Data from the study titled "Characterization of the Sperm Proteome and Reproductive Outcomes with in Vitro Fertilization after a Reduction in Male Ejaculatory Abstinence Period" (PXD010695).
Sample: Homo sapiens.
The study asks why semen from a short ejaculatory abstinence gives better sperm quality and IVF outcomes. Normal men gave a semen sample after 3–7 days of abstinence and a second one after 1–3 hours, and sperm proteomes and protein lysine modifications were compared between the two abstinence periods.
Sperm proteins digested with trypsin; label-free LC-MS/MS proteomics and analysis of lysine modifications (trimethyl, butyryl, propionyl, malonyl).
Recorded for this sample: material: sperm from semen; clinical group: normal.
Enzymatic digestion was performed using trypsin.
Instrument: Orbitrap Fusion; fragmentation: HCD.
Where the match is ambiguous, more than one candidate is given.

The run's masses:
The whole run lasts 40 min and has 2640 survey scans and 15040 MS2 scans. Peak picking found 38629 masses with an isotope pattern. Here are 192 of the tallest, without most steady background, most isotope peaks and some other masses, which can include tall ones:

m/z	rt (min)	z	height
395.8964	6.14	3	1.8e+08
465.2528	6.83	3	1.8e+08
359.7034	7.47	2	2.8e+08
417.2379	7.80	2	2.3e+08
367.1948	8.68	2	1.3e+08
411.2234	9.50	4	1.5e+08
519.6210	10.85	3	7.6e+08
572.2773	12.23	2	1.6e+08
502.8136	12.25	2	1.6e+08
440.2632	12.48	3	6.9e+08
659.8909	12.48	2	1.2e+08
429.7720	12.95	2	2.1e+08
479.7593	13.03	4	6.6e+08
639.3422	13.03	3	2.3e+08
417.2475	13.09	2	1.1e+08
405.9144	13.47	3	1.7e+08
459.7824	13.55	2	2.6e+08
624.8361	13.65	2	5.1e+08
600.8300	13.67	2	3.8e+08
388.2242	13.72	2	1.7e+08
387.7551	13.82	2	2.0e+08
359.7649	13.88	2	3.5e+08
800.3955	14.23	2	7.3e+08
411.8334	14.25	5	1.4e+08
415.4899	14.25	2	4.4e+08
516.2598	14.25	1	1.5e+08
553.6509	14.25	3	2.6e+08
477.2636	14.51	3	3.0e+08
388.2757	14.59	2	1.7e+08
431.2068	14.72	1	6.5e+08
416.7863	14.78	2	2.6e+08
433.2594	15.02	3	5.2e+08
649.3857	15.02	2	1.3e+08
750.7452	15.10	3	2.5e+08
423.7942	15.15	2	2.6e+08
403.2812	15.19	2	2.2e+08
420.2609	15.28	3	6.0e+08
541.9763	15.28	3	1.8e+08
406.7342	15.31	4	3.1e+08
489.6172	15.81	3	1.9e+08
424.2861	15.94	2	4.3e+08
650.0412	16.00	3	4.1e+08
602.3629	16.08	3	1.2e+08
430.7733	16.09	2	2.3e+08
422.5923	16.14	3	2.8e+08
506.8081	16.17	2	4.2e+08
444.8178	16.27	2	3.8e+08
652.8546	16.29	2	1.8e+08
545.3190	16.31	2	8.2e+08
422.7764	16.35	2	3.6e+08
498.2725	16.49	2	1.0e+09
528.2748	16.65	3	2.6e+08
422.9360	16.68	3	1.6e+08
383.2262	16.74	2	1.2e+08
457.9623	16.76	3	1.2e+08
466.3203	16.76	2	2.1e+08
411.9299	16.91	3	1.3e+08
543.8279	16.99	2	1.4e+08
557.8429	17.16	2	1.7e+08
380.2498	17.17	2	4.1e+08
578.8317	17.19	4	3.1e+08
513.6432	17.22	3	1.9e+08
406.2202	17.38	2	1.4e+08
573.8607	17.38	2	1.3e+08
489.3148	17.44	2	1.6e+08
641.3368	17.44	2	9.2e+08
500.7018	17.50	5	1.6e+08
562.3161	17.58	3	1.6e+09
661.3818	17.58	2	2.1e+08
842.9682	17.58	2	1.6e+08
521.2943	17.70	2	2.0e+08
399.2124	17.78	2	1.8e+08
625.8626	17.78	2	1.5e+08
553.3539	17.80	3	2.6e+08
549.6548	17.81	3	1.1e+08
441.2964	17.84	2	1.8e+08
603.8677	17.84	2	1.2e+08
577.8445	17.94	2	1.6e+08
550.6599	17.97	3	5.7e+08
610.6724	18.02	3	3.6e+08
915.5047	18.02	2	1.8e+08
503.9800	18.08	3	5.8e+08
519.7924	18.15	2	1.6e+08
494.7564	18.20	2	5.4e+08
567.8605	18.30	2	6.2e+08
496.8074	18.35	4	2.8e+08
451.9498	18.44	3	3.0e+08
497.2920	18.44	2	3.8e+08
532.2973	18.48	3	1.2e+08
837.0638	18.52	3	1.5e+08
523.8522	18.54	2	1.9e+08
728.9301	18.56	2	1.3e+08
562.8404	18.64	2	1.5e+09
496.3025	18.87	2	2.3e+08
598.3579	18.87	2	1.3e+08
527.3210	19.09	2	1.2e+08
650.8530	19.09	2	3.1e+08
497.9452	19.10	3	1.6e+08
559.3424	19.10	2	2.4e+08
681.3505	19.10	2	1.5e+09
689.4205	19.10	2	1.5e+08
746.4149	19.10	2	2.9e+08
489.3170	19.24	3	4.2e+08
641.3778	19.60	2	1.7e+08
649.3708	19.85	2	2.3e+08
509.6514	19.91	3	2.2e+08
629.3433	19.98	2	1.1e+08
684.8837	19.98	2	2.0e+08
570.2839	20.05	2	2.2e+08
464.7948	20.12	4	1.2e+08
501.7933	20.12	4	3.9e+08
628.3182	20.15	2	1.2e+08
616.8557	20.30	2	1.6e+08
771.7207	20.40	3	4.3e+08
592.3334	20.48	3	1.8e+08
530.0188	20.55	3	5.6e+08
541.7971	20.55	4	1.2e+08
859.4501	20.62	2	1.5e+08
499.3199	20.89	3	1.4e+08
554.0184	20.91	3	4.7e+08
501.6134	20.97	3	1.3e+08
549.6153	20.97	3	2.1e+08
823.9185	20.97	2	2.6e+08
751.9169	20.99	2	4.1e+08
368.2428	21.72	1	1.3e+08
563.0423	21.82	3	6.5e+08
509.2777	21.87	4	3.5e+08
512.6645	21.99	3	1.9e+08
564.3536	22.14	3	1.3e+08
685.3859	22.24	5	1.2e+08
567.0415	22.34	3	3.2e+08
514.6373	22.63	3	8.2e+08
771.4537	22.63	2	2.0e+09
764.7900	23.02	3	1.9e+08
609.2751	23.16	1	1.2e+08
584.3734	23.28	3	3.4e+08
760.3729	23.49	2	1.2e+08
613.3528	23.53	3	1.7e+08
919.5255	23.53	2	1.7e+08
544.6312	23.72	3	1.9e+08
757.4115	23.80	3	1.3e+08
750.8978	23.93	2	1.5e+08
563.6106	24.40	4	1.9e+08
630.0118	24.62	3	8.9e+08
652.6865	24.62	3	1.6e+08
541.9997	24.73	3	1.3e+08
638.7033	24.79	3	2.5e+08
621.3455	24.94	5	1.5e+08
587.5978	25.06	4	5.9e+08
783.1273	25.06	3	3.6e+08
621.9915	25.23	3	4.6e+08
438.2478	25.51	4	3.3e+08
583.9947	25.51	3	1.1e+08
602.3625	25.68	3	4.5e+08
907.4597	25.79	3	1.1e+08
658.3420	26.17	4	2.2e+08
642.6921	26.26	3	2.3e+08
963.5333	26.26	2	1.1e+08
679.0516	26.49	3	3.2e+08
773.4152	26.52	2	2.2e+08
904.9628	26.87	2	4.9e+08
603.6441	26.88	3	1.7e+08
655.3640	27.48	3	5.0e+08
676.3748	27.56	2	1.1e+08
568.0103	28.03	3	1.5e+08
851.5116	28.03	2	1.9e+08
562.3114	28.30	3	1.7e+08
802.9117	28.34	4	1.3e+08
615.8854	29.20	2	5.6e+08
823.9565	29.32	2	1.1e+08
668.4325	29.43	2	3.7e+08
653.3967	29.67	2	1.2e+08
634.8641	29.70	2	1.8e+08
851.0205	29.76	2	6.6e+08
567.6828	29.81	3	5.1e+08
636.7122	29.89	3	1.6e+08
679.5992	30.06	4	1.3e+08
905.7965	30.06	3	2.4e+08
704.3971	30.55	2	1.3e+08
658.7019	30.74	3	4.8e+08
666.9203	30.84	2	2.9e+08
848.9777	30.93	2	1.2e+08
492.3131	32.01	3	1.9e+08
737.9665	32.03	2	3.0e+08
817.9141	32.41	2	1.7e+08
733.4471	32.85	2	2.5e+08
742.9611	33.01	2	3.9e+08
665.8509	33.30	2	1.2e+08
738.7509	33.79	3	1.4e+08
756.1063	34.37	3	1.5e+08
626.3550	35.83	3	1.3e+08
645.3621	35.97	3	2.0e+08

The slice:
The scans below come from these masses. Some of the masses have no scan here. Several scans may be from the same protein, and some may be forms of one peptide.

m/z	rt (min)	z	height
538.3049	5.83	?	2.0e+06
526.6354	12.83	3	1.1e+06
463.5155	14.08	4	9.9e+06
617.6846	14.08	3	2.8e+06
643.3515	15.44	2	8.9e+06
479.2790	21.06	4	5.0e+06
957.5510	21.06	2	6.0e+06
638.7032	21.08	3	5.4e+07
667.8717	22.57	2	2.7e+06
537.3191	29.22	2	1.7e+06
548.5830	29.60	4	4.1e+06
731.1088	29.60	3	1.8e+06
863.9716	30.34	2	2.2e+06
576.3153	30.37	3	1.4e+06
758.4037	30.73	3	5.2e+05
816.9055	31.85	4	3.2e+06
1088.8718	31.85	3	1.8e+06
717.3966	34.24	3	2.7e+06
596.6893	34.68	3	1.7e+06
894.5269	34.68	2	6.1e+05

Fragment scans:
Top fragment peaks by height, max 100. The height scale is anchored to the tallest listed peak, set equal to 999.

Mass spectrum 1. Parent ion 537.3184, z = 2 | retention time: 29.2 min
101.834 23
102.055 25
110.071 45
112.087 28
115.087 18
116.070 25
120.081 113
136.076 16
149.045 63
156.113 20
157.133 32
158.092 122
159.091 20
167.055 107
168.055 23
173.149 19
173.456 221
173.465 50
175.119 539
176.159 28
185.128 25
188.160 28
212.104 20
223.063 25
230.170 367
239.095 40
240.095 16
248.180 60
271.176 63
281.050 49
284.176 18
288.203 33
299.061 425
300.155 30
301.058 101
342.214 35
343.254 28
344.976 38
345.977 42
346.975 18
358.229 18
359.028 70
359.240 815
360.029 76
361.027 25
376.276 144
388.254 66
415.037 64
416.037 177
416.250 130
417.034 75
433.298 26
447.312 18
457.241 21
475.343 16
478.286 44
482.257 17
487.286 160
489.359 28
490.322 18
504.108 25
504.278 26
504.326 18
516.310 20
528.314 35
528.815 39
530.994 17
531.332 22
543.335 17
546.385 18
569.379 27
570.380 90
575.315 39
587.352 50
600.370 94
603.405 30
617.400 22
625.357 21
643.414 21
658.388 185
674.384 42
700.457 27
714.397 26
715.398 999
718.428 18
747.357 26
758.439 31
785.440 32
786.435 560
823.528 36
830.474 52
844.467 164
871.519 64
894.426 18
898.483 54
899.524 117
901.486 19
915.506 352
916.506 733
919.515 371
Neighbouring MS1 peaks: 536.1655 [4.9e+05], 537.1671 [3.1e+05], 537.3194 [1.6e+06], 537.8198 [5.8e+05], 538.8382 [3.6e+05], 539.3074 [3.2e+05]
Likeliest peptide: [TMT6plex]-WALDALR
Confidence in the match: almost certain
Peak labels: 175.119 (y1 +R); 288.203 (y2 +L); 359.240 (y3 +A); 587.352 (y5 +LD); 658.388 (y6 +A); 416.250 (b1 +[TMT6plex]-W); 487.286 (b2 +A); 600.370 (b3 +L); 715.398 (b4 +D); 786.435 (b5 +A); 899.524 (b6 +L); 158.092 (y1-NH3); 271.176 (y2-NH3); 342.214 (y3-NH3); 457.241 (y4-NH3); 388.254 (a1); 758.439 (a5); 871.519 (a6); 528.314 (prec-H2O^2+); 157.133 (int. AL-CO); 185.128 (int. AL); 300.155 (int. ALD); 112.087 (imm R-NH3); 159.091 (imm W); 230.170 (tag ion); 528.815 (prec-H2O^2+ isotope)

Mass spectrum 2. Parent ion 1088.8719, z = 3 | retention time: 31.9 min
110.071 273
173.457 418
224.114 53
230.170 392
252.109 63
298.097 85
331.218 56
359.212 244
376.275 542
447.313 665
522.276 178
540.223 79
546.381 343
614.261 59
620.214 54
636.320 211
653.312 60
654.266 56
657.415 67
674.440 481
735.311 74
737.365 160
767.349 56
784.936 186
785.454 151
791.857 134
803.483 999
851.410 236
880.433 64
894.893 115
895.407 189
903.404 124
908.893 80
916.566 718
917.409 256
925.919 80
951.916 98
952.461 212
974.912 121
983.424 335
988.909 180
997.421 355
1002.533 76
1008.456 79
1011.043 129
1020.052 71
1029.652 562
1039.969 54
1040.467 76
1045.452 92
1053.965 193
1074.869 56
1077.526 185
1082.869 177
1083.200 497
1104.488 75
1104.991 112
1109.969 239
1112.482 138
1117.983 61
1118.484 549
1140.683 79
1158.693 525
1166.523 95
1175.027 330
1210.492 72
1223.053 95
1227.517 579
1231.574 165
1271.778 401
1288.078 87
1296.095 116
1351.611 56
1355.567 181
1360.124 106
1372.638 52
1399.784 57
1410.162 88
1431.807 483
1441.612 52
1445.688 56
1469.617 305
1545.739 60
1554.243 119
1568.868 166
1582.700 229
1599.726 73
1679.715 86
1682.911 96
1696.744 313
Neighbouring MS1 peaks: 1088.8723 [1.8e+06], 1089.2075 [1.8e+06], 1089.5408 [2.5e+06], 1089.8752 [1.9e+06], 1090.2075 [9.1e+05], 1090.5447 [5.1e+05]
Likeliest peptide: [TMT6plex]-EYNTNTC[Carbamidomethyl]DQNLNHC[Carbamidomethyl]LELIEQVAK[TMT6plex]
Confidence in the match: almost certain
Peak labels: 376.275 (y1 +K[TMT6plex]); 447.313 (y2 +A); 546.381 (y3 +V); 674.440 (y4 +Q); 803.483 (y5 +E); 916.566 (y6 +I); 1029.652 (y7 +L); 1158.693 (y8 +E); 1271.778 (y9 +L); 1431.807 (y10 +C[Carbamidomethyl]); 1568.868 (y11 +H); 784.936 (y11^2+); 1682.911 (y12 +N); 359.212 (b1 +[TMT6plex]-E); 522.276 (b2 +Y); 636.320 (b3 +N); 737.365 (b4 +T); 851.410 (b5 +N); 952.461 (b6 +T); 1112.482 (b7 +C[Carbamidomethyl]); 1227.517 (b8 +D); 1355.567 (b9 +Q); 1469.617 (b10 +N); 1582.700 (b11 +L); 1696.744 (b12 +N); 917.409 (b13^2+ +H); 997.421 (b14^2+ +C[Carbamidomethyl]); 1053.965 (b15^2+ +L); 1118.484 (b16^2+ +E); 1175.027 (b17^2+ +L); 1231.574 (b18^2+ +I); 1296.095 (b19^2+ +E); 1360.124 (b20^2+ +Q); 657.415 (y4-NH3); 1140.683 (y8-H2O); 1011.043 (y15-NH3^2+); 1210.492 (b8-NH3); 1679.715 (b12-NH3); 908.893 (b13-NH3^2+); 988.909 (b14-NH3^2+); 1045.452 (b15-NH3^2+); 1109.969 (b16-NH3^2+); 1166.523 (b17-NH3^2+); 1223.053 (b18-NH3^2+); 1351.611 (b20-NH3^2+); 331.218 (a1); 1082.869 (prec-H2O^3+); 1083.200 (prec-NH3^3+); 224.114 (int. NH-CO); 252.109 (int. NH); 298.097 (int. HC[Carbamidomethyl]); 540.223 (int. HC[Carbamidomethyl]LE); 110.071 (imm H); 230.170 (tag ion)

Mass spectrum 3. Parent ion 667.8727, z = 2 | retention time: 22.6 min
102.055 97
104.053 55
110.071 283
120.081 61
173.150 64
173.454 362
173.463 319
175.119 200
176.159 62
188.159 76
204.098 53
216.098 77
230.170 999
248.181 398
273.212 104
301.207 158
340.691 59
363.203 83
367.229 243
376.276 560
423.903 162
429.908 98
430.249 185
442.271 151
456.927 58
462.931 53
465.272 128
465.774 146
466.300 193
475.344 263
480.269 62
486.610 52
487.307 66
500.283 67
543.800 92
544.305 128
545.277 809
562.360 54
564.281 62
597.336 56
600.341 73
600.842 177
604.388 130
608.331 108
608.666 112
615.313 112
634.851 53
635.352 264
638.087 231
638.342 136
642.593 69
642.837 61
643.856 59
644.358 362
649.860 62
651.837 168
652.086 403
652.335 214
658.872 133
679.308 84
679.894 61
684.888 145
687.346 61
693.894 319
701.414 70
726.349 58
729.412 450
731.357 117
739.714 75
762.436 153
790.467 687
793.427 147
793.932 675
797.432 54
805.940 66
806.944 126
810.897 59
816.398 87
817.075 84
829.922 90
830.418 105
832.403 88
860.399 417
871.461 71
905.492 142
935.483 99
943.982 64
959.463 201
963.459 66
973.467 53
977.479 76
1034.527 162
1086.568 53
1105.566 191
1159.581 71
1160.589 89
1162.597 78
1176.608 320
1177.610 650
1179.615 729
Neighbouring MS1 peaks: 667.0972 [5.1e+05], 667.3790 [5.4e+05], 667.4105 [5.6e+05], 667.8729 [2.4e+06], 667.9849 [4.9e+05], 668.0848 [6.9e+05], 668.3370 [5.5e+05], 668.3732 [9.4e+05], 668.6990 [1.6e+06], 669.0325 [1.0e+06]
Likeliest peptide: [TMT6plex]-AEDWEVK[TMT6plex]
Confidence in the match: almost certain
Peak labels: 376.276 (y1 +K[TMT6plex]); 475.344 (y2 +V); 604.388 (y3 +E); 790.467 (y4 +W); 905.492 (y5 +D); 1034.527 (y6 +E); 301.207 (b1 +[TMT6plex]-A); 430.249 (b2 +E); 545.277 (b3 +D); 731.357 (b4 +W); 860.399 (b5 +E); 959.463 (b6 +V); 273.212 (a1); 832.403 (a5); 658.872 (prec-H2O^2+); 102.055 (imm E); 230.170 (tag ion)

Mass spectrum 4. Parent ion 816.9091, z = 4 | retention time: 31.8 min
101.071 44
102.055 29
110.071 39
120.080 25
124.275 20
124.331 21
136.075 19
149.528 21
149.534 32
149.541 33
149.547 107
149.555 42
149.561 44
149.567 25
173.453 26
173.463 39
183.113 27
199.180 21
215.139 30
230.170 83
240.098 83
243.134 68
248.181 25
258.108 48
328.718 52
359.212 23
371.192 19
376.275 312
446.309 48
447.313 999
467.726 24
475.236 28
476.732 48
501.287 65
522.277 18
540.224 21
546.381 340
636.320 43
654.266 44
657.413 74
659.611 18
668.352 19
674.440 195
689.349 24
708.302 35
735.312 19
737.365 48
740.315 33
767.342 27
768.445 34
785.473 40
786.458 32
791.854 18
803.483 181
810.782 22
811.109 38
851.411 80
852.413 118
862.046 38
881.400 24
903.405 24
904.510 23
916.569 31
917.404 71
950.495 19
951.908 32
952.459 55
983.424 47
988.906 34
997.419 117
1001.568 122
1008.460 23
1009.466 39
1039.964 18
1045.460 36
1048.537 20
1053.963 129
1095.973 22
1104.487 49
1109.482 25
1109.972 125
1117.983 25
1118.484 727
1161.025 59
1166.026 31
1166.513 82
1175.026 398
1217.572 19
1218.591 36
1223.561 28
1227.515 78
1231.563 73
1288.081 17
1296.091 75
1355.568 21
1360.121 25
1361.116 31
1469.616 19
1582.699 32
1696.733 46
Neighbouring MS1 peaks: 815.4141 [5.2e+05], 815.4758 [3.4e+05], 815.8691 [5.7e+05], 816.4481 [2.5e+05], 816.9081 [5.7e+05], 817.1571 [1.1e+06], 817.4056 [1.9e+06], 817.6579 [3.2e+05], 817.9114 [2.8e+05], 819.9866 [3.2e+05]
Same neutral mass as scan 2, in a different charge state and at about the same time. Recurring here: that scan's b19^2+, b20^2+, y1, y2, y3, y4, y5 and y6.
Likeliest peptide: [TMT6plex]-EYNTNTC[Carbamidomethyl]DQNLNHC[Carbamidomethyl]LELIEQVAK[TMT6plex]
Confidence in the match: almost certain
Peak labels: 376.275 (y1 +K[TMT6plex]); 447.313 (y2 +A); 546.381 (y3 +V); 674.440 (y4 +Q); 803.483 (y5 +E); 916.569 (y6 +I); 359.212 (b1 +[TMT6plex]-E); 522.277 (b2 +Y); 636.320 (b3 +N); 737.365 (b4 +T); 851.411 (b5 +N); 952.459 (b6 +T); 1227.515 (b8 +C[Carbamidomethyl]D); 1355.568 (b9 +Q); 1469.616 (b10 +N); 1582.699 (b11 +L); 1696.733 (b12 +N); 917.404 (b13^2+ +H); 997.419 (b14^2+ +C[Carbamidomethyl]); 1053.963 (b15^2+ +L); 1118.484 (b16^2+ +E); 1175.026 (b17^2+ +L); 1231.563 (b18^2+ +I); 1296.091 (b19^2+ +E); 1360.121 (b20^2+ +Q); 657.413 (y4-NH3); 785.473 (y5-H2O); 786.458 (y5-NH3); 988.906 (b14-NH3^2+); 1109.482 (b16-H2O^2+); 1109.972 (b16-NH3^2+); 1166.026 (b17-H2O^2+); 1166.513 (b17-NH3^2+); 215.139 (int. LE-CO); 240.098 (int. EQ-H2O); 243.134 (int. LE); 258.108 (int. EQ); 371.192 (int. IEQ); 540.224 (int. HC[Carbamidomethyl]LE); 101.071 (imm Q); 102.055 (imm E); 110.071 (imm H); 136.075 (imm Y); 230.170 (tag ion)

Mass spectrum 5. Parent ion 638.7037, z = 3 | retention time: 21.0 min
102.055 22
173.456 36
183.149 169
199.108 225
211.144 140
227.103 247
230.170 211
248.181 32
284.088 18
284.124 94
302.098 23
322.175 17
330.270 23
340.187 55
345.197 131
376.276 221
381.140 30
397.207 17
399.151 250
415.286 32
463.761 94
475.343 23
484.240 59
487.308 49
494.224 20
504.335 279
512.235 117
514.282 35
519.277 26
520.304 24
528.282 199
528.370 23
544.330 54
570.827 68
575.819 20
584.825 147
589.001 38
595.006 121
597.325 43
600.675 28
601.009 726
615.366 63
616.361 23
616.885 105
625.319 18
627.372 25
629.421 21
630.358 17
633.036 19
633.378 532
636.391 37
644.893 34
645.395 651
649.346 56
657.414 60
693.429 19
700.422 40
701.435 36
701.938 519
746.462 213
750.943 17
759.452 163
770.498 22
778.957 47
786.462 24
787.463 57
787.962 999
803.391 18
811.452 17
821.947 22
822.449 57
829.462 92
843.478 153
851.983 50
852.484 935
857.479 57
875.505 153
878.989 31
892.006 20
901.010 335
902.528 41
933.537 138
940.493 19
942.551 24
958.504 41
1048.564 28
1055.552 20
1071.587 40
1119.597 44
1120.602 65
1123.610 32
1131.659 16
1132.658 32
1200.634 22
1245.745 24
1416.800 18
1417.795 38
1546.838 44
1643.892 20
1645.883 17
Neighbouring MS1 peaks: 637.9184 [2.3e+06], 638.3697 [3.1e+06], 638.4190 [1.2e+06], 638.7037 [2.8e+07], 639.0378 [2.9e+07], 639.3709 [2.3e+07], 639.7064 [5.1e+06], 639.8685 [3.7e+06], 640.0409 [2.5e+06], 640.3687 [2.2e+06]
Likeliest peptide: LPEGDLGK[TMT6plex]EIEQK[TMT6plex]
Confidence in the match: almost certain
Peak labels: 376.276 (y1 +K[TMT6plex]); 504.335 (y2 +Q); 633.378 (y3 +E); 746.462 (y4 +I); 875.505 (y5 +E); 616.885 (y6^2+ +K[TMT6plex]); 645.395 (y7^2+ +G); 701.938 (y8^2+ +L); 759.452 (y9^2+ +D); 787.962 (y10^2+ +G); 852.484 (y11^2+ +E); 901.010 (y12^2+ +P); 601.009 (y12^3+); 211.144 (b2 +LP); 340.187 (b3 +E); 397.207 (b4 +G); 512.235 (b5 +D); 625.319 (b6 +L); 520.304 (b8^2+ +GK[TMT6plex]); 584.825 (b9^2+ +E); 487.308 (y2-NH3); 615.366 (y3-H2O); 636.391 (y7-H2O^2+); 693.429 (y8-NH3^2+); 750.943 (y9-NH3^2+); 778.957 (y10-H2O^2+); 843.478 (y11-H2O^2+); 892.006 (y12-H2O^2+); 322.175 (b3-H2O); 494.224 (b5-H2O); 575.819 (b9-H2O^2+); 183.149 (a2); 484.240 (a5); 597.325 (a6); 199.108 (int. PE-CO); 227.103 (int. PE); 284.088 (int. EGD-H2O); 284.124 (int. PEG); 302.098 (int. EGD); 399.151 (int. PEGD); 415.286 (int. GK[TMT6plex]); 528.370 (int. LGK[TMT6plex]); 544.330 (int. GK[TMT6plex]E); 657.414 (int. LGK[TMT6plex]E); 102.055 (imm E); 230.170 (tag ion)

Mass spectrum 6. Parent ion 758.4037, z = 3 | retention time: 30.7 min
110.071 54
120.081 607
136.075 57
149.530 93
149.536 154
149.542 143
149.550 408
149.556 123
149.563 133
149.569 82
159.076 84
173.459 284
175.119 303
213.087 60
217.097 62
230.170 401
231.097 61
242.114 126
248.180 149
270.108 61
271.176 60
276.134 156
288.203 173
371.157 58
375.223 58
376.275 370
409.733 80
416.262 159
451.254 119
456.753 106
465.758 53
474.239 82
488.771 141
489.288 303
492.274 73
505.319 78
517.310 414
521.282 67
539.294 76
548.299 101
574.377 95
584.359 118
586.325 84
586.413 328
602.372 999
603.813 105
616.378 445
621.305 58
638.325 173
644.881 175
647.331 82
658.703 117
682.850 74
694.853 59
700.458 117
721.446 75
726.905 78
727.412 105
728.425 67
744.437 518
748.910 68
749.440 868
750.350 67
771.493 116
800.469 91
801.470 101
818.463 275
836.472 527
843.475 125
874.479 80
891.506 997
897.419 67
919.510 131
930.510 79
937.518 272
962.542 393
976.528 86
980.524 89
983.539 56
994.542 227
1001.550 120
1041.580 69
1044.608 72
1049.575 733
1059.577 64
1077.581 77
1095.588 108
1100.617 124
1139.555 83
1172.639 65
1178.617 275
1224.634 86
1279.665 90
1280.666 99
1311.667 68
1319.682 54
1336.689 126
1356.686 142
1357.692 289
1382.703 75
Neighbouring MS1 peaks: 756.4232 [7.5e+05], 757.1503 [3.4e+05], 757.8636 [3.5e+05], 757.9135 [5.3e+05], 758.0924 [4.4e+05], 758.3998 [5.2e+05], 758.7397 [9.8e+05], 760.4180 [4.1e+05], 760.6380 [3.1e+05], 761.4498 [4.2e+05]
Likeliest peptide: [TMT6plex]-ASTIFSTGTESAFQVTQIR
Confidence in the match: almost certain
Peak labels: 175.119 (y1 +R); 288.203 (y2 +I); 416.262 (y3 +Q); 517.310 (y4 +T); 616.378 (y5 +V); 744.437 (y6 +Q); 891.506 (y7 +F); 962.542 (y8 +A); 1049.575 (y9 +S); 1178.617 (y10 +E); 1279.665 (y11 +T); 1336.689 (y12 +G); 489.288 (b3 +[TMT6plex]-AST); 602.372 (b4 +I); 749.440 (b5 +F); 836.472 (b6 +S); 937.518 (b7 +T); 994.542 (b8 +G); 1095.588 (b9 +T); 1224.634 (b10 +E); 1311.667 (b11 +S); 1382.703 (b12 +A); 271.176 (y2-NH3); 727.412 (y6-NH3); 874.479 (y7-NH3); 584.359 (b4-H2O); 818.463 (b6-H2O); 919.510 (b7-H2O); 976.528 (b8-H2O); 1077.581 (b9-H2O); 574.377 (a4); 721.446 (a5); 159.076 (int. TG); 213.087 (int. TE-H2O); 231.097 (int. TE); 276.134 (int. FQ); 120.081 (imm F); 230.170 (tag ion); 1280.666 (y11 isotope)
Probably co-isolated: [TMT6plex]-DLSAGAVSAVQC[Carbamidomethyl]IANPIK[TMT6plex] (3+), giving 376.275 (y1); 586.413 (y3); 700.458 (y4); 771.493 (y5); 843.475 (b7); 930.510 (b8); 1001.550 (b9); 1044.608 (y7); 1100.617 (b10)

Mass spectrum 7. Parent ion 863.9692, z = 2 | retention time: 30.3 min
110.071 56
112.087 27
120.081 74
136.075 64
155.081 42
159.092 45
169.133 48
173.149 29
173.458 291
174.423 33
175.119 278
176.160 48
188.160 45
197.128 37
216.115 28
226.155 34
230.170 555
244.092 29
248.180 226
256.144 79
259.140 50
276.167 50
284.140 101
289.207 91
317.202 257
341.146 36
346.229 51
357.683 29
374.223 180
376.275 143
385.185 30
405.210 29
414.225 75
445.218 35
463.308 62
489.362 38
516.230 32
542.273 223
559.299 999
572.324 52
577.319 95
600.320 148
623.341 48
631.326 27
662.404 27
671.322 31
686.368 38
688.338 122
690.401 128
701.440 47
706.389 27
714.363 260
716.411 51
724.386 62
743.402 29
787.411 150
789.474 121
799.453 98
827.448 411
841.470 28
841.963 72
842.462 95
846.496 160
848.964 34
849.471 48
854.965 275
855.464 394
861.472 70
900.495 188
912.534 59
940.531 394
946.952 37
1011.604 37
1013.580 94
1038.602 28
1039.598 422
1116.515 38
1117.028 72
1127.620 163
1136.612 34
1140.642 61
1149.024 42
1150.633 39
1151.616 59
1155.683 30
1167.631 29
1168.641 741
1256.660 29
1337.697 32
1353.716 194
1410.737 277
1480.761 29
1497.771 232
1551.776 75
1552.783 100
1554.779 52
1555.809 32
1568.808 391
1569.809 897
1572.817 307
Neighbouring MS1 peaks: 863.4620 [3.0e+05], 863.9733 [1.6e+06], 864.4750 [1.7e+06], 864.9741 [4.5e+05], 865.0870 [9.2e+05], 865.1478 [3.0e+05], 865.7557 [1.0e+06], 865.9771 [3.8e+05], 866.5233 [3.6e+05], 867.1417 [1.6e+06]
Likeliest peptide: [TMT6plex]-SGPENLLVEPWTR
Confidence in the match: almost certain
Peak labels: 175.119 (y1 +R); 276.167 (y2 +T); 559.299 (y4 +PW); 688.338 (y5 +E); 787.411 (y6 +V); 900.495 (y7 +L); 1013.580 (y8 +L); 1127.620 (y9 +N); 1256.660 (y10 +E); 1353.716 (y11 +P); 1410.737 (y12 +G); 317.202 (b1 +[TMT6plex]-S); 374.223 (b2 +G); 600.320 (b4 +PE); 714.363 (b5 +N); 827.448 (b6 +L); 940.531 (b7 +L); 1039.598 (b8 +V); 1168.641 (b9 +E); 259.140 (y2-NH3); 445.218 (y3-NH3); 542.273 (y4-NH3); 1150.633 (b9-H2O); 1151.616 (b9-NH3); 289.207 (a1); 346.229 (a2); 572.324 (a4); 686.368 (a5); 799.453 (a6); 912.534 (a7); 1011.604 (a8); 1140.642 (a9); 854.965 (prec-H2O^2+); 855.464 (prec-NH3^2+); 155.081 (int. GP); 244.092 (int. EN); 256.144 (int. PW-CO); 284.140 (int. PW); 341.146 (int. PEN); 385.185 (int. PWT); 112.087 (imm R-NH3); 159.092 (imm W); 230.170 (tag ion)

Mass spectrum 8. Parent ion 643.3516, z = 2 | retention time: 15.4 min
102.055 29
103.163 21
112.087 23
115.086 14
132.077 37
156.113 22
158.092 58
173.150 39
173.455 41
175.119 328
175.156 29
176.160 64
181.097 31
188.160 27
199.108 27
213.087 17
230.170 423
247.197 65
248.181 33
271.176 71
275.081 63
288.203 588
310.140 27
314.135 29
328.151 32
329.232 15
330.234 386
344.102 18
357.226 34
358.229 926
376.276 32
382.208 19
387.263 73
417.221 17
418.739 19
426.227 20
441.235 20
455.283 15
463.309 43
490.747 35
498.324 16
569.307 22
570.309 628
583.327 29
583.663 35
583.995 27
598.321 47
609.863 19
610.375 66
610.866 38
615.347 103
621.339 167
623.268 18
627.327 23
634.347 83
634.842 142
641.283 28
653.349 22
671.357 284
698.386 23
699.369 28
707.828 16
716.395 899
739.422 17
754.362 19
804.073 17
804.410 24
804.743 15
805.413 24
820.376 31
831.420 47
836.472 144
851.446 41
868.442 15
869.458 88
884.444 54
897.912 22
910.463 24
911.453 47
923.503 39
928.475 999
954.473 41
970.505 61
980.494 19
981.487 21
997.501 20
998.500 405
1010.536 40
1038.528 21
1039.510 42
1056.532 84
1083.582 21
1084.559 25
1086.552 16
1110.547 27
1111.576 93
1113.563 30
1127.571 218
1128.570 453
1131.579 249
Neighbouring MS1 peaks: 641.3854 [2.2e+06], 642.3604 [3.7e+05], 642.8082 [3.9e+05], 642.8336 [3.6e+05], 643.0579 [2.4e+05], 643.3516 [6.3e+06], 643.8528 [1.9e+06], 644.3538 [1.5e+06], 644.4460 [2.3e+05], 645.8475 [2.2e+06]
Likeliest peptide: [TMT6plex]-QPDTPTELR
Confidence in the match: almost certain
Peak labels: 175.119 (y1 +R); 288.203 (y2 +L); 615.347 (y5 +PTE); 716.395 (y6 +T); 831.420 (y7 +D); 928.475 (y8 +P); 358.229 (b1 +[TMT6plex]-Q); 455.283 (b2 +P); 570.309 (b3 +D); 671.357 (b4 +T); 869.458 (b6 +PT); 998.500 (b7 +E); 1111.576 (b8 +L); 158.092 (y1-NH3); 271.176 (y2-NH3); 598.321 (y5-NH3); 698.386 (y6-H2O); 699.369 (y6-NH3); 910.463 (y8-H2O); 911.453 (y8-NH3); 653.349 (b4-H2O); 851.446 (b6-H2O); 980.494 (b7-H2O); 330.234 (a1); 970.505 (a7); 1083.582 (a8); 634.347 (prec-H2O^2+); 634.842 (prec-NH3^2+); 181.097 (int. TP-H2O); 199.108 (int. TP); 213.087 (int. PD); 310.140 (int. PTE-H2O); 314.135 (int. PDT); 328.151 (int. PTE); 441.235 (int. PTEL); 641.283 (int. PDTPTE); 102.055 (imm E); 112.087 (imm R-NH3); 230.170 (tag ion)

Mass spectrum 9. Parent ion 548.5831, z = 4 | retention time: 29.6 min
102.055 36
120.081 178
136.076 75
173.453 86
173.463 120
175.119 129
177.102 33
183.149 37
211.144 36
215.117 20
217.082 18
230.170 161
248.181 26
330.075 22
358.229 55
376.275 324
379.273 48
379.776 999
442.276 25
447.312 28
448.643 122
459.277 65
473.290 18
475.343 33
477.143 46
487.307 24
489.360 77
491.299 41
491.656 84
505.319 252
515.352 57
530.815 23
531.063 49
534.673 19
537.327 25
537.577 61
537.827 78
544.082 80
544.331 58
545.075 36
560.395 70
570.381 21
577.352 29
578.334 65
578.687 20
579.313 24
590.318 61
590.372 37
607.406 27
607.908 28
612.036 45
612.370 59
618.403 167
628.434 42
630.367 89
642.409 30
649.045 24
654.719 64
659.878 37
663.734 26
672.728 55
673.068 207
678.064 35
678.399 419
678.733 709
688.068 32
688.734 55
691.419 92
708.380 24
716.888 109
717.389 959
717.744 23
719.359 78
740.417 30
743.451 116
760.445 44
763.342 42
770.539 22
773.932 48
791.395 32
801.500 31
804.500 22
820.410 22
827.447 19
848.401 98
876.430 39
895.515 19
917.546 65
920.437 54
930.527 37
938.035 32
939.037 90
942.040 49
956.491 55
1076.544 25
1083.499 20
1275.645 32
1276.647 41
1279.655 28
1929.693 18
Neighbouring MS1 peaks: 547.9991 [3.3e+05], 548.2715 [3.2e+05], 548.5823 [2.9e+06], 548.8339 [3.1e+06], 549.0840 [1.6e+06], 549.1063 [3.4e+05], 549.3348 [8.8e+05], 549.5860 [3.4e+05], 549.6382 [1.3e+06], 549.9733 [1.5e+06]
Likeliest peptide: [TMT6plex]-QTMEELK[TMT6plex]DLLK[TMT6plex]R
Confidence in the match: almost certain
Peak labels: 175.119 (y1 +R); 379.776 (y4^2+ +LLK[TMT6plex]); 448.643 (y7^3+ +LK[TMT6plex]D); 491.656 (y8^3+ +E); 801.500 (y9^2+ +E); 534.673 (y9^3+); 917.546 (y11^2+ +TM); 612.036 (y11^3+); 358.229 (b1 +[TMT6plex]-Q); 459.277 (b2 +T); 590.318 (b3 +M); 719.359 (b4 +E); 848.401 (b5 +E); 659.878 (b7^2+ +LK[TMT6plex]); 717.389 (b8^2+ +D); 773.932 (b9^2+ +L); 673.068 (b11^3+ +LK[TMT6plex]); 515.352 (y2-NH3); 628.434 (y3-NH3); 607.406 (y6-NH3^2+); 708.380 (b8-H2O^2+); 820.410 (a5); 544.082 (prec-H2O^4+); 544.331 (prec-NH3^4+); 102.055 (imm E); 230.170 (tag ion); 607.908 (y6-NH3^2+ isotope); 612.370 (y11^3+ isotope)

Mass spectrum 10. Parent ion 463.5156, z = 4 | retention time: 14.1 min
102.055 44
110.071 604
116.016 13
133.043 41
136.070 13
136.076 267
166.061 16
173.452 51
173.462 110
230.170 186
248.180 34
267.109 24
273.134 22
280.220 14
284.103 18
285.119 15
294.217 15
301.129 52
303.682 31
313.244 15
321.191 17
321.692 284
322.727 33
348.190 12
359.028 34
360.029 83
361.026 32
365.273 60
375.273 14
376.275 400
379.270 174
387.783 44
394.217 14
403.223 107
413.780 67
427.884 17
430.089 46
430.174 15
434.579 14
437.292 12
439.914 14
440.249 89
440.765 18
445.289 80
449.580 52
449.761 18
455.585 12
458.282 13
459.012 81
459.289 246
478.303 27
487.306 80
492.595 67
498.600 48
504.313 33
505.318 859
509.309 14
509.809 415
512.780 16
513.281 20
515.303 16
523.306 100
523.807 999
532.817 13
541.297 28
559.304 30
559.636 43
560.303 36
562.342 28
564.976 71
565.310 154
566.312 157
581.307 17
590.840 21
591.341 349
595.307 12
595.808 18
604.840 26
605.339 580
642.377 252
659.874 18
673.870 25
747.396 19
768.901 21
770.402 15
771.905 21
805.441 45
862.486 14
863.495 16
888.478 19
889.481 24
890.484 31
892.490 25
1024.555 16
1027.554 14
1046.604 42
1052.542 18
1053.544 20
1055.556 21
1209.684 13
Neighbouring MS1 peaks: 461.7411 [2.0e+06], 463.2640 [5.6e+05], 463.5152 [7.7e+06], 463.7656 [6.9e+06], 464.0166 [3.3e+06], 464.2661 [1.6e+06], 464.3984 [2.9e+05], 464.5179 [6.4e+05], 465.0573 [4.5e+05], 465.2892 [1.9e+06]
Likeliest peptide: [TMT6plex]-K[TMT6plex]GIC[Carbamidomethyl]EYHEK[TMT6plex]
Confidence in the match: almost certain
Peak labels: 376.275 (y1 +K[TMT6plex]); 505.318 (y2 +E); 642.377 (y3 +H); 321.692 (y3^2+); 805.441 (y4 +Y); 403.223 (y4^2+); 294.217 (b1^2+ +[TMT6plex]-K[TMT6plex]); 322.727 (b2^2+ +G); 379.270 (b3^2+ +I); 459.289 (b4^2+ +C[Carbamidomethyl]); 1046.604 (b5 +E); 523.807 (b5^2+); 605.339 (b6^2+ +Y); 673.870 (b7^2+ +H); 449.580 (b7^3+); 492.595 (b8^3+ +E); 487.306 (y2-H2O); 394.217 (y4-H2O^2+); 459.012 (prec-H2O^4+); 267.109 (int. HE); 273.134 (int. YH-CO); 301.129 (int. YH); 430.174 (int. EYH); 102.055 (imm E); 110.071 (imm H); 133.043 (imm C(cam)); 136.076 (imm Y); 230.170 (tag ion)

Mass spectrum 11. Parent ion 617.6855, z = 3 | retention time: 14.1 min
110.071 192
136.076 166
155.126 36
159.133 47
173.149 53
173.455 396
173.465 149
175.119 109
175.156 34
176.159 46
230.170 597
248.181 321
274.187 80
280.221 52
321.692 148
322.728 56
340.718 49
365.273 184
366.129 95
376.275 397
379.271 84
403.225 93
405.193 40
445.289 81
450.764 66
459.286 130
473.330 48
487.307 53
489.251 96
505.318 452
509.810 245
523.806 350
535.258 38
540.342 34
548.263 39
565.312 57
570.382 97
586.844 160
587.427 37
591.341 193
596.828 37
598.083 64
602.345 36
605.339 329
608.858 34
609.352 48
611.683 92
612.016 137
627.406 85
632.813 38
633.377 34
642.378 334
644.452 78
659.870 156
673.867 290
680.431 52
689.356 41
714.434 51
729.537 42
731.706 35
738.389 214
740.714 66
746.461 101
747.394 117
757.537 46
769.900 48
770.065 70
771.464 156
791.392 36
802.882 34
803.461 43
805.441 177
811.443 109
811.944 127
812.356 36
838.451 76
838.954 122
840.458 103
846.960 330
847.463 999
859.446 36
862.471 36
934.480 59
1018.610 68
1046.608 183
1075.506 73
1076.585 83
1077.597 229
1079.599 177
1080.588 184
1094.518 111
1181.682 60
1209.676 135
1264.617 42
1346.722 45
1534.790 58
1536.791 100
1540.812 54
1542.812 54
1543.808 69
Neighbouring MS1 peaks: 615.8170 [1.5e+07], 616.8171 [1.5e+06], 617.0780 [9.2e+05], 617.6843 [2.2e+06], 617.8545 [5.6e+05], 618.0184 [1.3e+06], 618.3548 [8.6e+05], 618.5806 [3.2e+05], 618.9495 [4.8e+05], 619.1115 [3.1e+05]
The same neutral mass as scan 10, at another charge and at about the same time. The peaks in common include scan 10's b6^2+, b7^2+, y1, y2, y3, y3^2+, y4 and y4^2+.
Likeliest peptide: [TMT6plex]-K[TMT6plex]GIC[Carbamidomethyl]EYHEK[TMT6plex]
Confidence in the match: almost certain
Peak labels: 376.275 (y1 +K[TMT6plex]); 505.318 (y2 +E); 642.378 (y3 +H); 321.692 (y3^2+); 805.441 (y4 +Y); 403.225 (y4^2+); 934.480 (y5 +E); 1094.518 (y6 +C[Carbamidomethyl]); 1264.617 (y8 +GI); 632.813 (y8^2+); 587.427 (b1 +[TMT6plex]-K[TMT6plex]); 644.452 (b2 +G); 322.728 (b2^2+); 757.537 (b3 +I); 379.271 (b3^2+); 459.286 (b4^2+ +C[Carbamidomethyl]); 1046.608 (b5 +E); 523.806 (b5^2+); 1209.676 (b6 +Y); 605.339 (b6^2+); 1346.722 (b7 +H); 673.867 (b7^2+); 738.389 (b8^2+ +E); 487.307 (y2-H2O); 596.828 (b6-NH3^2+); 729.537 (a3); 1018.610 (a5); 1181.682 (a6); 611.683 (prec-H2O^3+); 110.071 (imm H); 136.076 (imm Y); 230.170 (tag ion); 612.016 (prec-H2O^3+ isotope)

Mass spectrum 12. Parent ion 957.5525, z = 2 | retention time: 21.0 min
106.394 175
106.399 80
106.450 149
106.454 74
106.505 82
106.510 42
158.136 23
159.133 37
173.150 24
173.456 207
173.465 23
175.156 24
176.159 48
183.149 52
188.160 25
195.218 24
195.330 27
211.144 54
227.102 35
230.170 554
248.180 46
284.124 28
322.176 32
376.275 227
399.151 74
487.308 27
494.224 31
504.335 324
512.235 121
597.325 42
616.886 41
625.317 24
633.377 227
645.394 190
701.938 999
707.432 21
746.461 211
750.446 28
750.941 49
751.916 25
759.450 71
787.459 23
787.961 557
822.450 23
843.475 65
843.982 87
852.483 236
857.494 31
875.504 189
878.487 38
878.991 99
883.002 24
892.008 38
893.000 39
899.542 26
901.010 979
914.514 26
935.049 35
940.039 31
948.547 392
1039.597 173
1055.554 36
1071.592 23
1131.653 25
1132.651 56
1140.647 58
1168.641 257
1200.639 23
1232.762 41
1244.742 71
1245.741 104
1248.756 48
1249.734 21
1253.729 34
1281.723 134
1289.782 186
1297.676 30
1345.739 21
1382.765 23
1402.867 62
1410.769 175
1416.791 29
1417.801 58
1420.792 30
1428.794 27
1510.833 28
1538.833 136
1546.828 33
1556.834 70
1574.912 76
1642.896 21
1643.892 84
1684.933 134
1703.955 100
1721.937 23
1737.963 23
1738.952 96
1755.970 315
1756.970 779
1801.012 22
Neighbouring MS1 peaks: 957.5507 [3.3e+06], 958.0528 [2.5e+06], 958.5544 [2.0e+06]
The same neutral mass as scan 5, in a different charge state and at about the same time. The peaks in common include that scan's y5, y6^2+, y7^2+, y8^2+, y9^2+, y10^2+, y11^2+ and y12^2+.
Likeliest peptide: LPEGDLGK[TMT6plex]EIEQK[TMT6plex]
Confidence in the match: almost certain
Peak labels: 376.275 (y1 +K[TMT6plex]); 504.335 (y2 +Q); 633.377 (y3 +E); 746.461 (y4 +I); 875.504 (y5 +E); 1232.762 (y6 +K[TMT6plex]); 616.886 (y6^2+); 1289.782 (y7 +G); 645.394 (y7^2+); 1402.867 (y8 +L); 701.938 (y8^2+); 759.450 (y9^2+ +D); 1574.912 (y10 +G); 787.961 (y10^2+); 1703.955 (y11 +E); 852.483 (y11^2+); 1801.012 (y12 +P); 901.010 (y12^2+); 211.144 (b2 +LP); 512.235 (b5 +EGD); 625.317 (b6 +L); 1039.597 (b8 +GK[TMT6plex]); 1168.641 (b9 +E); 1281.723 (b10 +I); 1410.769 (b11 +E); 1538.833 (b12 +Q); 487.308 (y2-NH3); 857.494 (y5-H2O); 750.446 (y9-H2O^2+); 750.941 (y9-NH3^2+); 843.475 (y11-H2O^2+); 892.008 (y12-H2O^2+); 322.176 (b3-H2O); 494.224 (b5-H2O); 183.149 (a2); 597.325 (a6); 1140.647 (a9); 1253.729 (a10); 1382.765 (a11); 1510.833 (a12); 948.547 (prec-H2O^2+); 227.102 (int. PE); 284.124 (int. PEG); 399.151 (int. PEGD); 230.170 (tag ion); 843.982 (y11-H2O^2+ isotope)

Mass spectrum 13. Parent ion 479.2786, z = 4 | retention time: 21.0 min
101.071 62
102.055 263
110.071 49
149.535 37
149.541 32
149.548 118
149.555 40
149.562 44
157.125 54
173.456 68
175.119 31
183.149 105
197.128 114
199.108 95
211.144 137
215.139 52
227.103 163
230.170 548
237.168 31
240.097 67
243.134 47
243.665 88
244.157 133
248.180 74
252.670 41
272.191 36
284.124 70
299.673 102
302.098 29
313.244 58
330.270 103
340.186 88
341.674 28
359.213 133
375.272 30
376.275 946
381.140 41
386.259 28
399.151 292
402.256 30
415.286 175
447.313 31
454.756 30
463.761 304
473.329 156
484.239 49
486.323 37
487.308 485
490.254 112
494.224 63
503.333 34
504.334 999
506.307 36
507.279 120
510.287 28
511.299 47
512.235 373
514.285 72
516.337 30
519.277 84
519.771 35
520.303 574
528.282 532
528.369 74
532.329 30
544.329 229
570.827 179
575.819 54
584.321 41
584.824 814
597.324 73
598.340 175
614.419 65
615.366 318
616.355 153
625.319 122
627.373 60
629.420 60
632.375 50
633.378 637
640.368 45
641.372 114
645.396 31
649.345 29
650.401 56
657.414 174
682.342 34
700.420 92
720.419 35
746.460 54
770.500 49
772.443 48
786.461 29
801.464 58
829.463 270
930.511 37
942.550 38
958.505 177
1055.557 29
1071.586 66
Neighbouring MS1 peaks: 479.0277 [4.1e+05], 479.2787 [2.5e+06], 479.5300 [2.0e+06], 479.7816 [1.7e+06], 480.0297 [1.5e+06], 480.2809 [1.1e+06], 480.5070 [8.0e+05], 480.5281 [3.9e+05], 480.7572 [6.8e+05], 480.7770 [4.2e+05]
Same neutral mass as scan 5, in a different charge state and at about the same time. The peaks in common include that scan's b6, b8^2+, b9^2+, y1, y2, y3, y4 and y7^2+.
Likeliest peptide: LPEGDLGK[TMT6plex]EIEQK[TMT6plex]
Confidence in the match: almost certain
Peak labels: 376.275 (y1 +K[TMT6plex]); 504.334 (y2 +Q); 252.670 (y2^2+); 633.378 (y3 +E); 746.460 (y4 +I); 645.396 (y7^2+ +GK[TMT6plex]E); 211.144 (b2 +LP); 340.186 (b3 +E); 512.235 (b5 +GD); 625.319 (b6 +L); 682.342 (b7 +G); 520.303 (b8^2+ +K[TMT6plex]); 584.824 (b9^2+ +E); 641.372 (b10^2+ +I); 486.323 (y2-H2O); 487.308 (y2-NH3); 244.157 (y2-NH3^2+); 615.366 (y3-H2O); 616.355 (y3-NH3); 494.224 (b5-H2O); 511.299 (b8-H2O^2+); 575.819 (b9-H2O^2+); 183.149 (a2); 484.239 (a5); 597.324 (a6); 199.108 (int. PE-CO); 215.139 (int. EI-CO); 227.103 (int. PE); 243.134 (int. EI); 284.124 (int. PEG); 302.098 (int. EGD); 399.151 (int. PEGD); 415.286 (int. GK[TMT6plex]); 528.369 (int. LGK[TMT6plex]); 544.329 (int. GK[TMT6plex]E); 657.414 (int. LGK[TMT6plex]E); 101.071 (imm Q); 102.055 (imm E); 230.170 (tag ion)

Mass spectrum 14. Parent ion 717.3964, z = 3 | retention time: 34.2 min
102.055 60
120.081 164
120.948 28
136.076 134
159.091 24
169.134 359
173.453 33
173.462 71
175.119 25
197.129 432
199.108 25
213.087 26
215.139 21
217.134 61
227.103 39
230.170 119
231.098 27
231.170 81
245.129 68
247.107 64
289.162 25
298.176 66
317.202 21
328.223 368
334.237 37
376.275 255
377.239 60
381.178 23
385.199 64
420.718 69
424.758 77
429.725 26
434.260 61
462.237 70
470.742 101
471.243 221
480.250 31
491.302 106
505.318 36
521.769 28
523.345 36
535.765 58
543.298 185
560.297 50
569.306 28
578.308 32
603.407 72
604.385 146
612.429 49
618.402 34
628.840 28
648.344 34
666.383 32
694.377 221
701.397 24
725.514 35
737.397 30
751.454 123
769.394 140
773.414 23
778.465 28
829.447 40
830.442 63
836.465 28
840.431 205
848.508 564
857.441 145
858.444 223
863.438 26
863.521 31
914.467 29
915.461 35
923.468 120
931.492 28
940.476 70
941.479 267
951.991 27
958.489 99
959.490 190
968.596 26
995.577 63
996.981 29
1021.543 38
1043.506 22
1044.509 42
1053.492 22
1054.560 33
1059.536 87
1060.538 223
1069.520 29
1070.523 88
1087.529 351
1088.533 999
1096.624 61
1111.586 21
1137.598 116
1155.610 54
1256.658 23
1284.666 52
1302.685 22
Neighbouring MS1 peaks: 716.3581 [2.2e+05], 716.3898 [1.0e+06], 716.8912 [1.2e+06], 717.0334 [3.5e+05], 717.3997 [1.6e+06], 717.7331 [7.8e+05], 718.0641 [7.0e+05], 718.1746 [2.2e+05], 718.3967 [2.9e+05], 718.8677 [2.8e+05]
Likeliest peptide: [TMT6plex]-SPEPEATLTFPFLDK[TMT6plex]
Confidence in the match: almost certain
Peak labels: 376.275 (y1 +K[TMT6plex]); 491.302 (y2 +D); 604.385 (y3 +L); 751.454 (y4 +F); 848.508 (y5 +P); 424.758 (y5^2+); 995.577 (y6 +F); 1096.624 (y7 +T); 317.202 (b1 +[TMT6plex]-S); 543.298 (b3 +PE); 769.394 (b5 +PE); 840.431 (b6 +A); 941.479 (b7 +T); 1054.560 (b8 +L); 1155.610 (b9 +T); 1302.685 (b10 +F); 923.468 (b7-H2O); 1137.598 (b9-H2O); 1284.666 (b10-H2O); 102.055 (imm E); 120.081 (imm F); 230.170 (tag ion)

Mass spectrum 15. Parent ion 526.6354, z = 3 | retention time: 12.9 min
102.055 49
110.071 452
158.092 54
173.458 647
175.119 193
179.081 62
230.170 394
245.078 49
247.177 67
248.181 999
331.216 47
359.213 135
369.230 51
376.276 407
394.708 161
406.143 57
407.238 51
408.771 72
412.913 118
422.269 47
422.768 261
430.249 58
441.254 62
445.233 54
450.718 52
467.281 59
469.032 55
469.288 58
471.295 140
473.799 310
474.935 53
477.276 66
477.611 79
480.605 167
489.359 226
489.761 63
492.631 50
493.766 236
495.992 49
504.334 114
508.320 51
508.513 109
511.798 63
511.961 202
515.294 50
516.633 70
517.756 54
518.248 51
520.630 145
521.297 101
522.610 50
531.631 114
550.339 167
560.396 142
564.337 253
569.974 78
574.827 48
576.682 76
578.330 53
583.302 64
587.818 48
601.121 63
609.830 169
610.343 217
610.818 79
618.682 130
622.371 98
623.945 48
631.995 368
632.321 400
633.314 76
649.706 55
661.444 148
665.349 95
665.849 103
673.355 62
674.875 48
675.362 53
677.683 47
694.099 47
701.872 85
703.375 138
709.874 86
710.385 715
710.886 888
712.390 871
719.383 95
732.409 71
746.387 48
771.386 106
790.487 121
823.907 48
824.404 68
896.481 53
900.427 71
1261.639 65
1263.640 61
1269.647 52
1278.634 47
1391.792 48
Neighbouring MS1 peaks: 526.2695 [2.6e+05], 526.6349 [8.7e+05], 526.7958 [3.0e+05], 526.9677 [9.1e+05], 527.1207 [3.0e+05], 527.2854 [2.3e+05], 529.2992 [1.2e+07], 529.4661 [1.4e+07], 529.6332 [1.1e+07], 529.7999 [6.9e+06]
Likeliest peptide: [TMT6plex]-EASDRETAIK[TMT6plex]
Confidence in the match: almost certain
Peak labels: 376.276 (y1 +K[TMT6plex]); 489.359 (y2 +I); 560.396 (y3 +A); 661.444 (y4 +T); 790.487 (y5 +E); 473.799 (y6^2+ +R); 574.827 (y8^2+ +SD); 610.343 (y9^2+ +A); 359.213 (b1 +[TMT6plex]-E); 430.249 (b2 +A); 394.708 (b5^2+ +SDR); 771.386 (b5-NH3); 900.427 (b6-NH3); 450.718 (b6-NH3^2+); 331.216 (a1); 520.630 (prec-H2O^3+); 102.055 (imm E); 230.170 (tag ion)

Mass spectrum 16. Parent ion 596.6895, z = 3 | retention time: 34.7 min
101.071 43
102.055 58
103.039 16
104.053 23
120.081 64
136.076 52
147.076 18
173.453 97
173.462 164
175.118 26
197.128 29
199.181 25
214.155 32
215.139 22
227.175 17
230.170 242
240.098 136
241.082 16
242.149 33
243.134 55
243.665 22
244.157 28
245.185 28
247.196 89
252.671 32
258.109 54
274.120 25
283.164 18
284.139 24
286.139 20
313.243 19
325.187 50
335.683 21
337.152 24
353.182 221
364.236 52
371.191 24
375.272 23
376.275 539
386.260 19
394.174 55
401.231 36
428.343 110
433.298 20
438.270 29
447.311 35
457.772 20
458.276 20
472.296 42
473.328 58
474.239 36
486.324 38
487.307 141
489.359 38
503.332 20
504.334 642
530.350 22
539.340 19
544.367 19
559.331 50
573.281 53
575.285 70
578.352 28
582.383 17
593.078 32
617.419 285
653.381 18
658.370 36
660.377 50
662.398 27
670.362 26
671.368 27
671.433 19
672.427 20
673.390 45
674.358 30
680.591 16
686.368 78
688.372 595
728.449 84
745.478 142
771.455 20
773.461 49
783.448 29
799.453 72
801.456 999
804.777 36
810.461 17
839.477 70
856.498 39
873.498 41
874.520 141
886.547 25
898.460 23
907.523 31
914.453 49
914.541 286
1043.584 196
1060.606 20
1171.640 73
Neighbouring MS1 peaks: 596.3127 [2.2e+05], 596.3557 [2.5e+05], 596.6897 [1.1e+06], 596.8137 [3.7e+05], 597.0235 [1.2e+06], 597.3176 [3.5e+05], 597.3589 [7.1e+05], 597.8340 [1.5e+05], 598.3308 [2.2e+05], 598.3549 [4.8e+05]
Likeliest peptide: [TMT6plex]-ELSELIEQLQK[TMT6plex]
Confidence in the match: almost certain
Peak labels: 376.275 (y1 +K[TMT6plex]); 504.334 (y2 +Q); 252.671 (y2^2+); 617.419 (y3 +L); 745.478 (y4 +Q); 874.520 (y5 +E); 472.296 (b2 +[TMT6plex]-EL); 559.331 (b3 +S); 688.372 (b4 +E); 801.456 (b5 +L); 914.541 (b6 +I); 1043.584 (b7 +E); 1171.640 (b8 +Q); 486.324 (y2-H2O); 487.307 (y2-NH3); 244.157 (y2-NH3^2+); 728.449 (y4-NH3); 670.362 (b4-H2O); 783.448 (b5-H2O); 660.377 (a4); 773.461 (a5); 886.547 (a6); 199.181 (int. LI-CO); 214.155 (int. QL-CO); 215.139 (int. EL-CO); 227.175 (int. LI); 240.098 (int. EQ-H2O); 242.149 (int. QL); 243.134 (int. EL); 258.109 (int. EQ); 353.182 (int. IEQ-H2O); 371.191 (int. IEQ); 101.071 (imm Q); 102.055 (imm E); 230.170 (tag ion)

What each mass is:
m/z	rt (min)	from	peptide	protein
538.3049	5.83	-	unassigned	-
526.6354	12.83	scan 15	[TMT6plex]-EASDRETAIK[TMT6plex]	DEPTOR
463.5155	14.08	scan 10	[TMT6plex]-K[TMT6plex]GIC[Carbamidomethyl]EYHEK[TMT6plex]	SUGT1
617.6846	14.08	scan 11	[TMT6plex]-K[TMT6plex]GIC[Carbamidomethyl]EYHEK[TMT6plex]	SUGT1
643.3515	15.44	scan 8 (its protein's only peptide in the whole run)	[TMT6plex]-QPDTPTELR	GSTZ1 (rests on one peptide)
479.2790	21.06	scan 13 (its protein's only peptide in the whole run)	LPEGDLGK[TMT6plex]EIEQK[TMT6plex]	EIF5A (or a close relative) (rests on one peptide)
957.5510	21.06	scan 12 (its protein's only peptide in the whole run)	LPEGDLGK[TMT6plex]EIEQK[TMT6plex]	EIF5A (or a close relative) (rests on one peptide)
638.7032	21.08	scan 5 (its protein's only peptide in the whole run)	LPEGDLGK[TMT6plex]EIEQK[TMT6plex]	EIF5A (or a close relative) (rests on one peptide)
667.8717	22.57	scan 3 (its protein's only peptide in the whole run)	[TMT6plex]-AEDWEVK[TMT6plex]	CEP135 (rests on one peptide)
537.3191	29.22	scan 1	[TMT6plex]-WALDALR	ARHGEF12
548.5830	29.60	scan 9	[TMT6plex]-QTMEELK[TMT6plex]DLLK[TMT6plex]R	HGS
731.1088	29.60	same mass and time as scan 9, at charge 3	[TMT6plex]-QTMEELK[TMT6plex]DLLK[TMT6plex]R	HGS
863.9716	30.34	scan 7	[TMT6plex]-SGPENLLVEPWTR	ZZEF1
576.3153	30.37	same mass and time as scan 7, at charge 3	[TMT6plex]-SGPENLLVEPWTR	ZZEF1
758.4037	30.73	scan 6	[TMT6plex]-ASTIFSTGTESAFQVTQIR	ZZEF1
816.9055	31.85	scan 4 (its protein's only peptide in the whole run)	[TMT6plex]-EYNTNTC[Carbamidomethyl]DQNLNHC[Carbamidomethyl]LELIEQVAK[TMT6plex]	SPATA18 (rests on one peptide)
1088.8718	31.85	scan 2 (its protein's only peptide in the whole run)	[TMT6plex]-EYNTNTC[Carbamidomethyl]DQNLNHC[Carbamidomethyl]LELIEQVAK[TMT6plex]	SPATA18 (rests on one peptide)
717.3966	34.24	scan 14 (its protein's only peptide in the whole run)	[TMT6plex]-SPEPEATLTFPFLDK[TMT6plex]	LIMCH1 (rests on one peptide)
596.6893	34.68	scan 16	[TMT6plex]-ELSELIEQLQK[TMT6plex]	PPL
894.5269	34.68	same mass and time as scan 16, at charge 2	[TMT6plex]-ELSELIEQLQK[TMT6plex]	PPL

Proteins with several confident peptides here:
- Scans 6 and 7: 2 peptides of Zinc finger ZZ-type and EF-hand domain-containing protein 1 (ZZEF1, O43149). These scans cover residues 544-556 and 568-586 of its 2961 residues.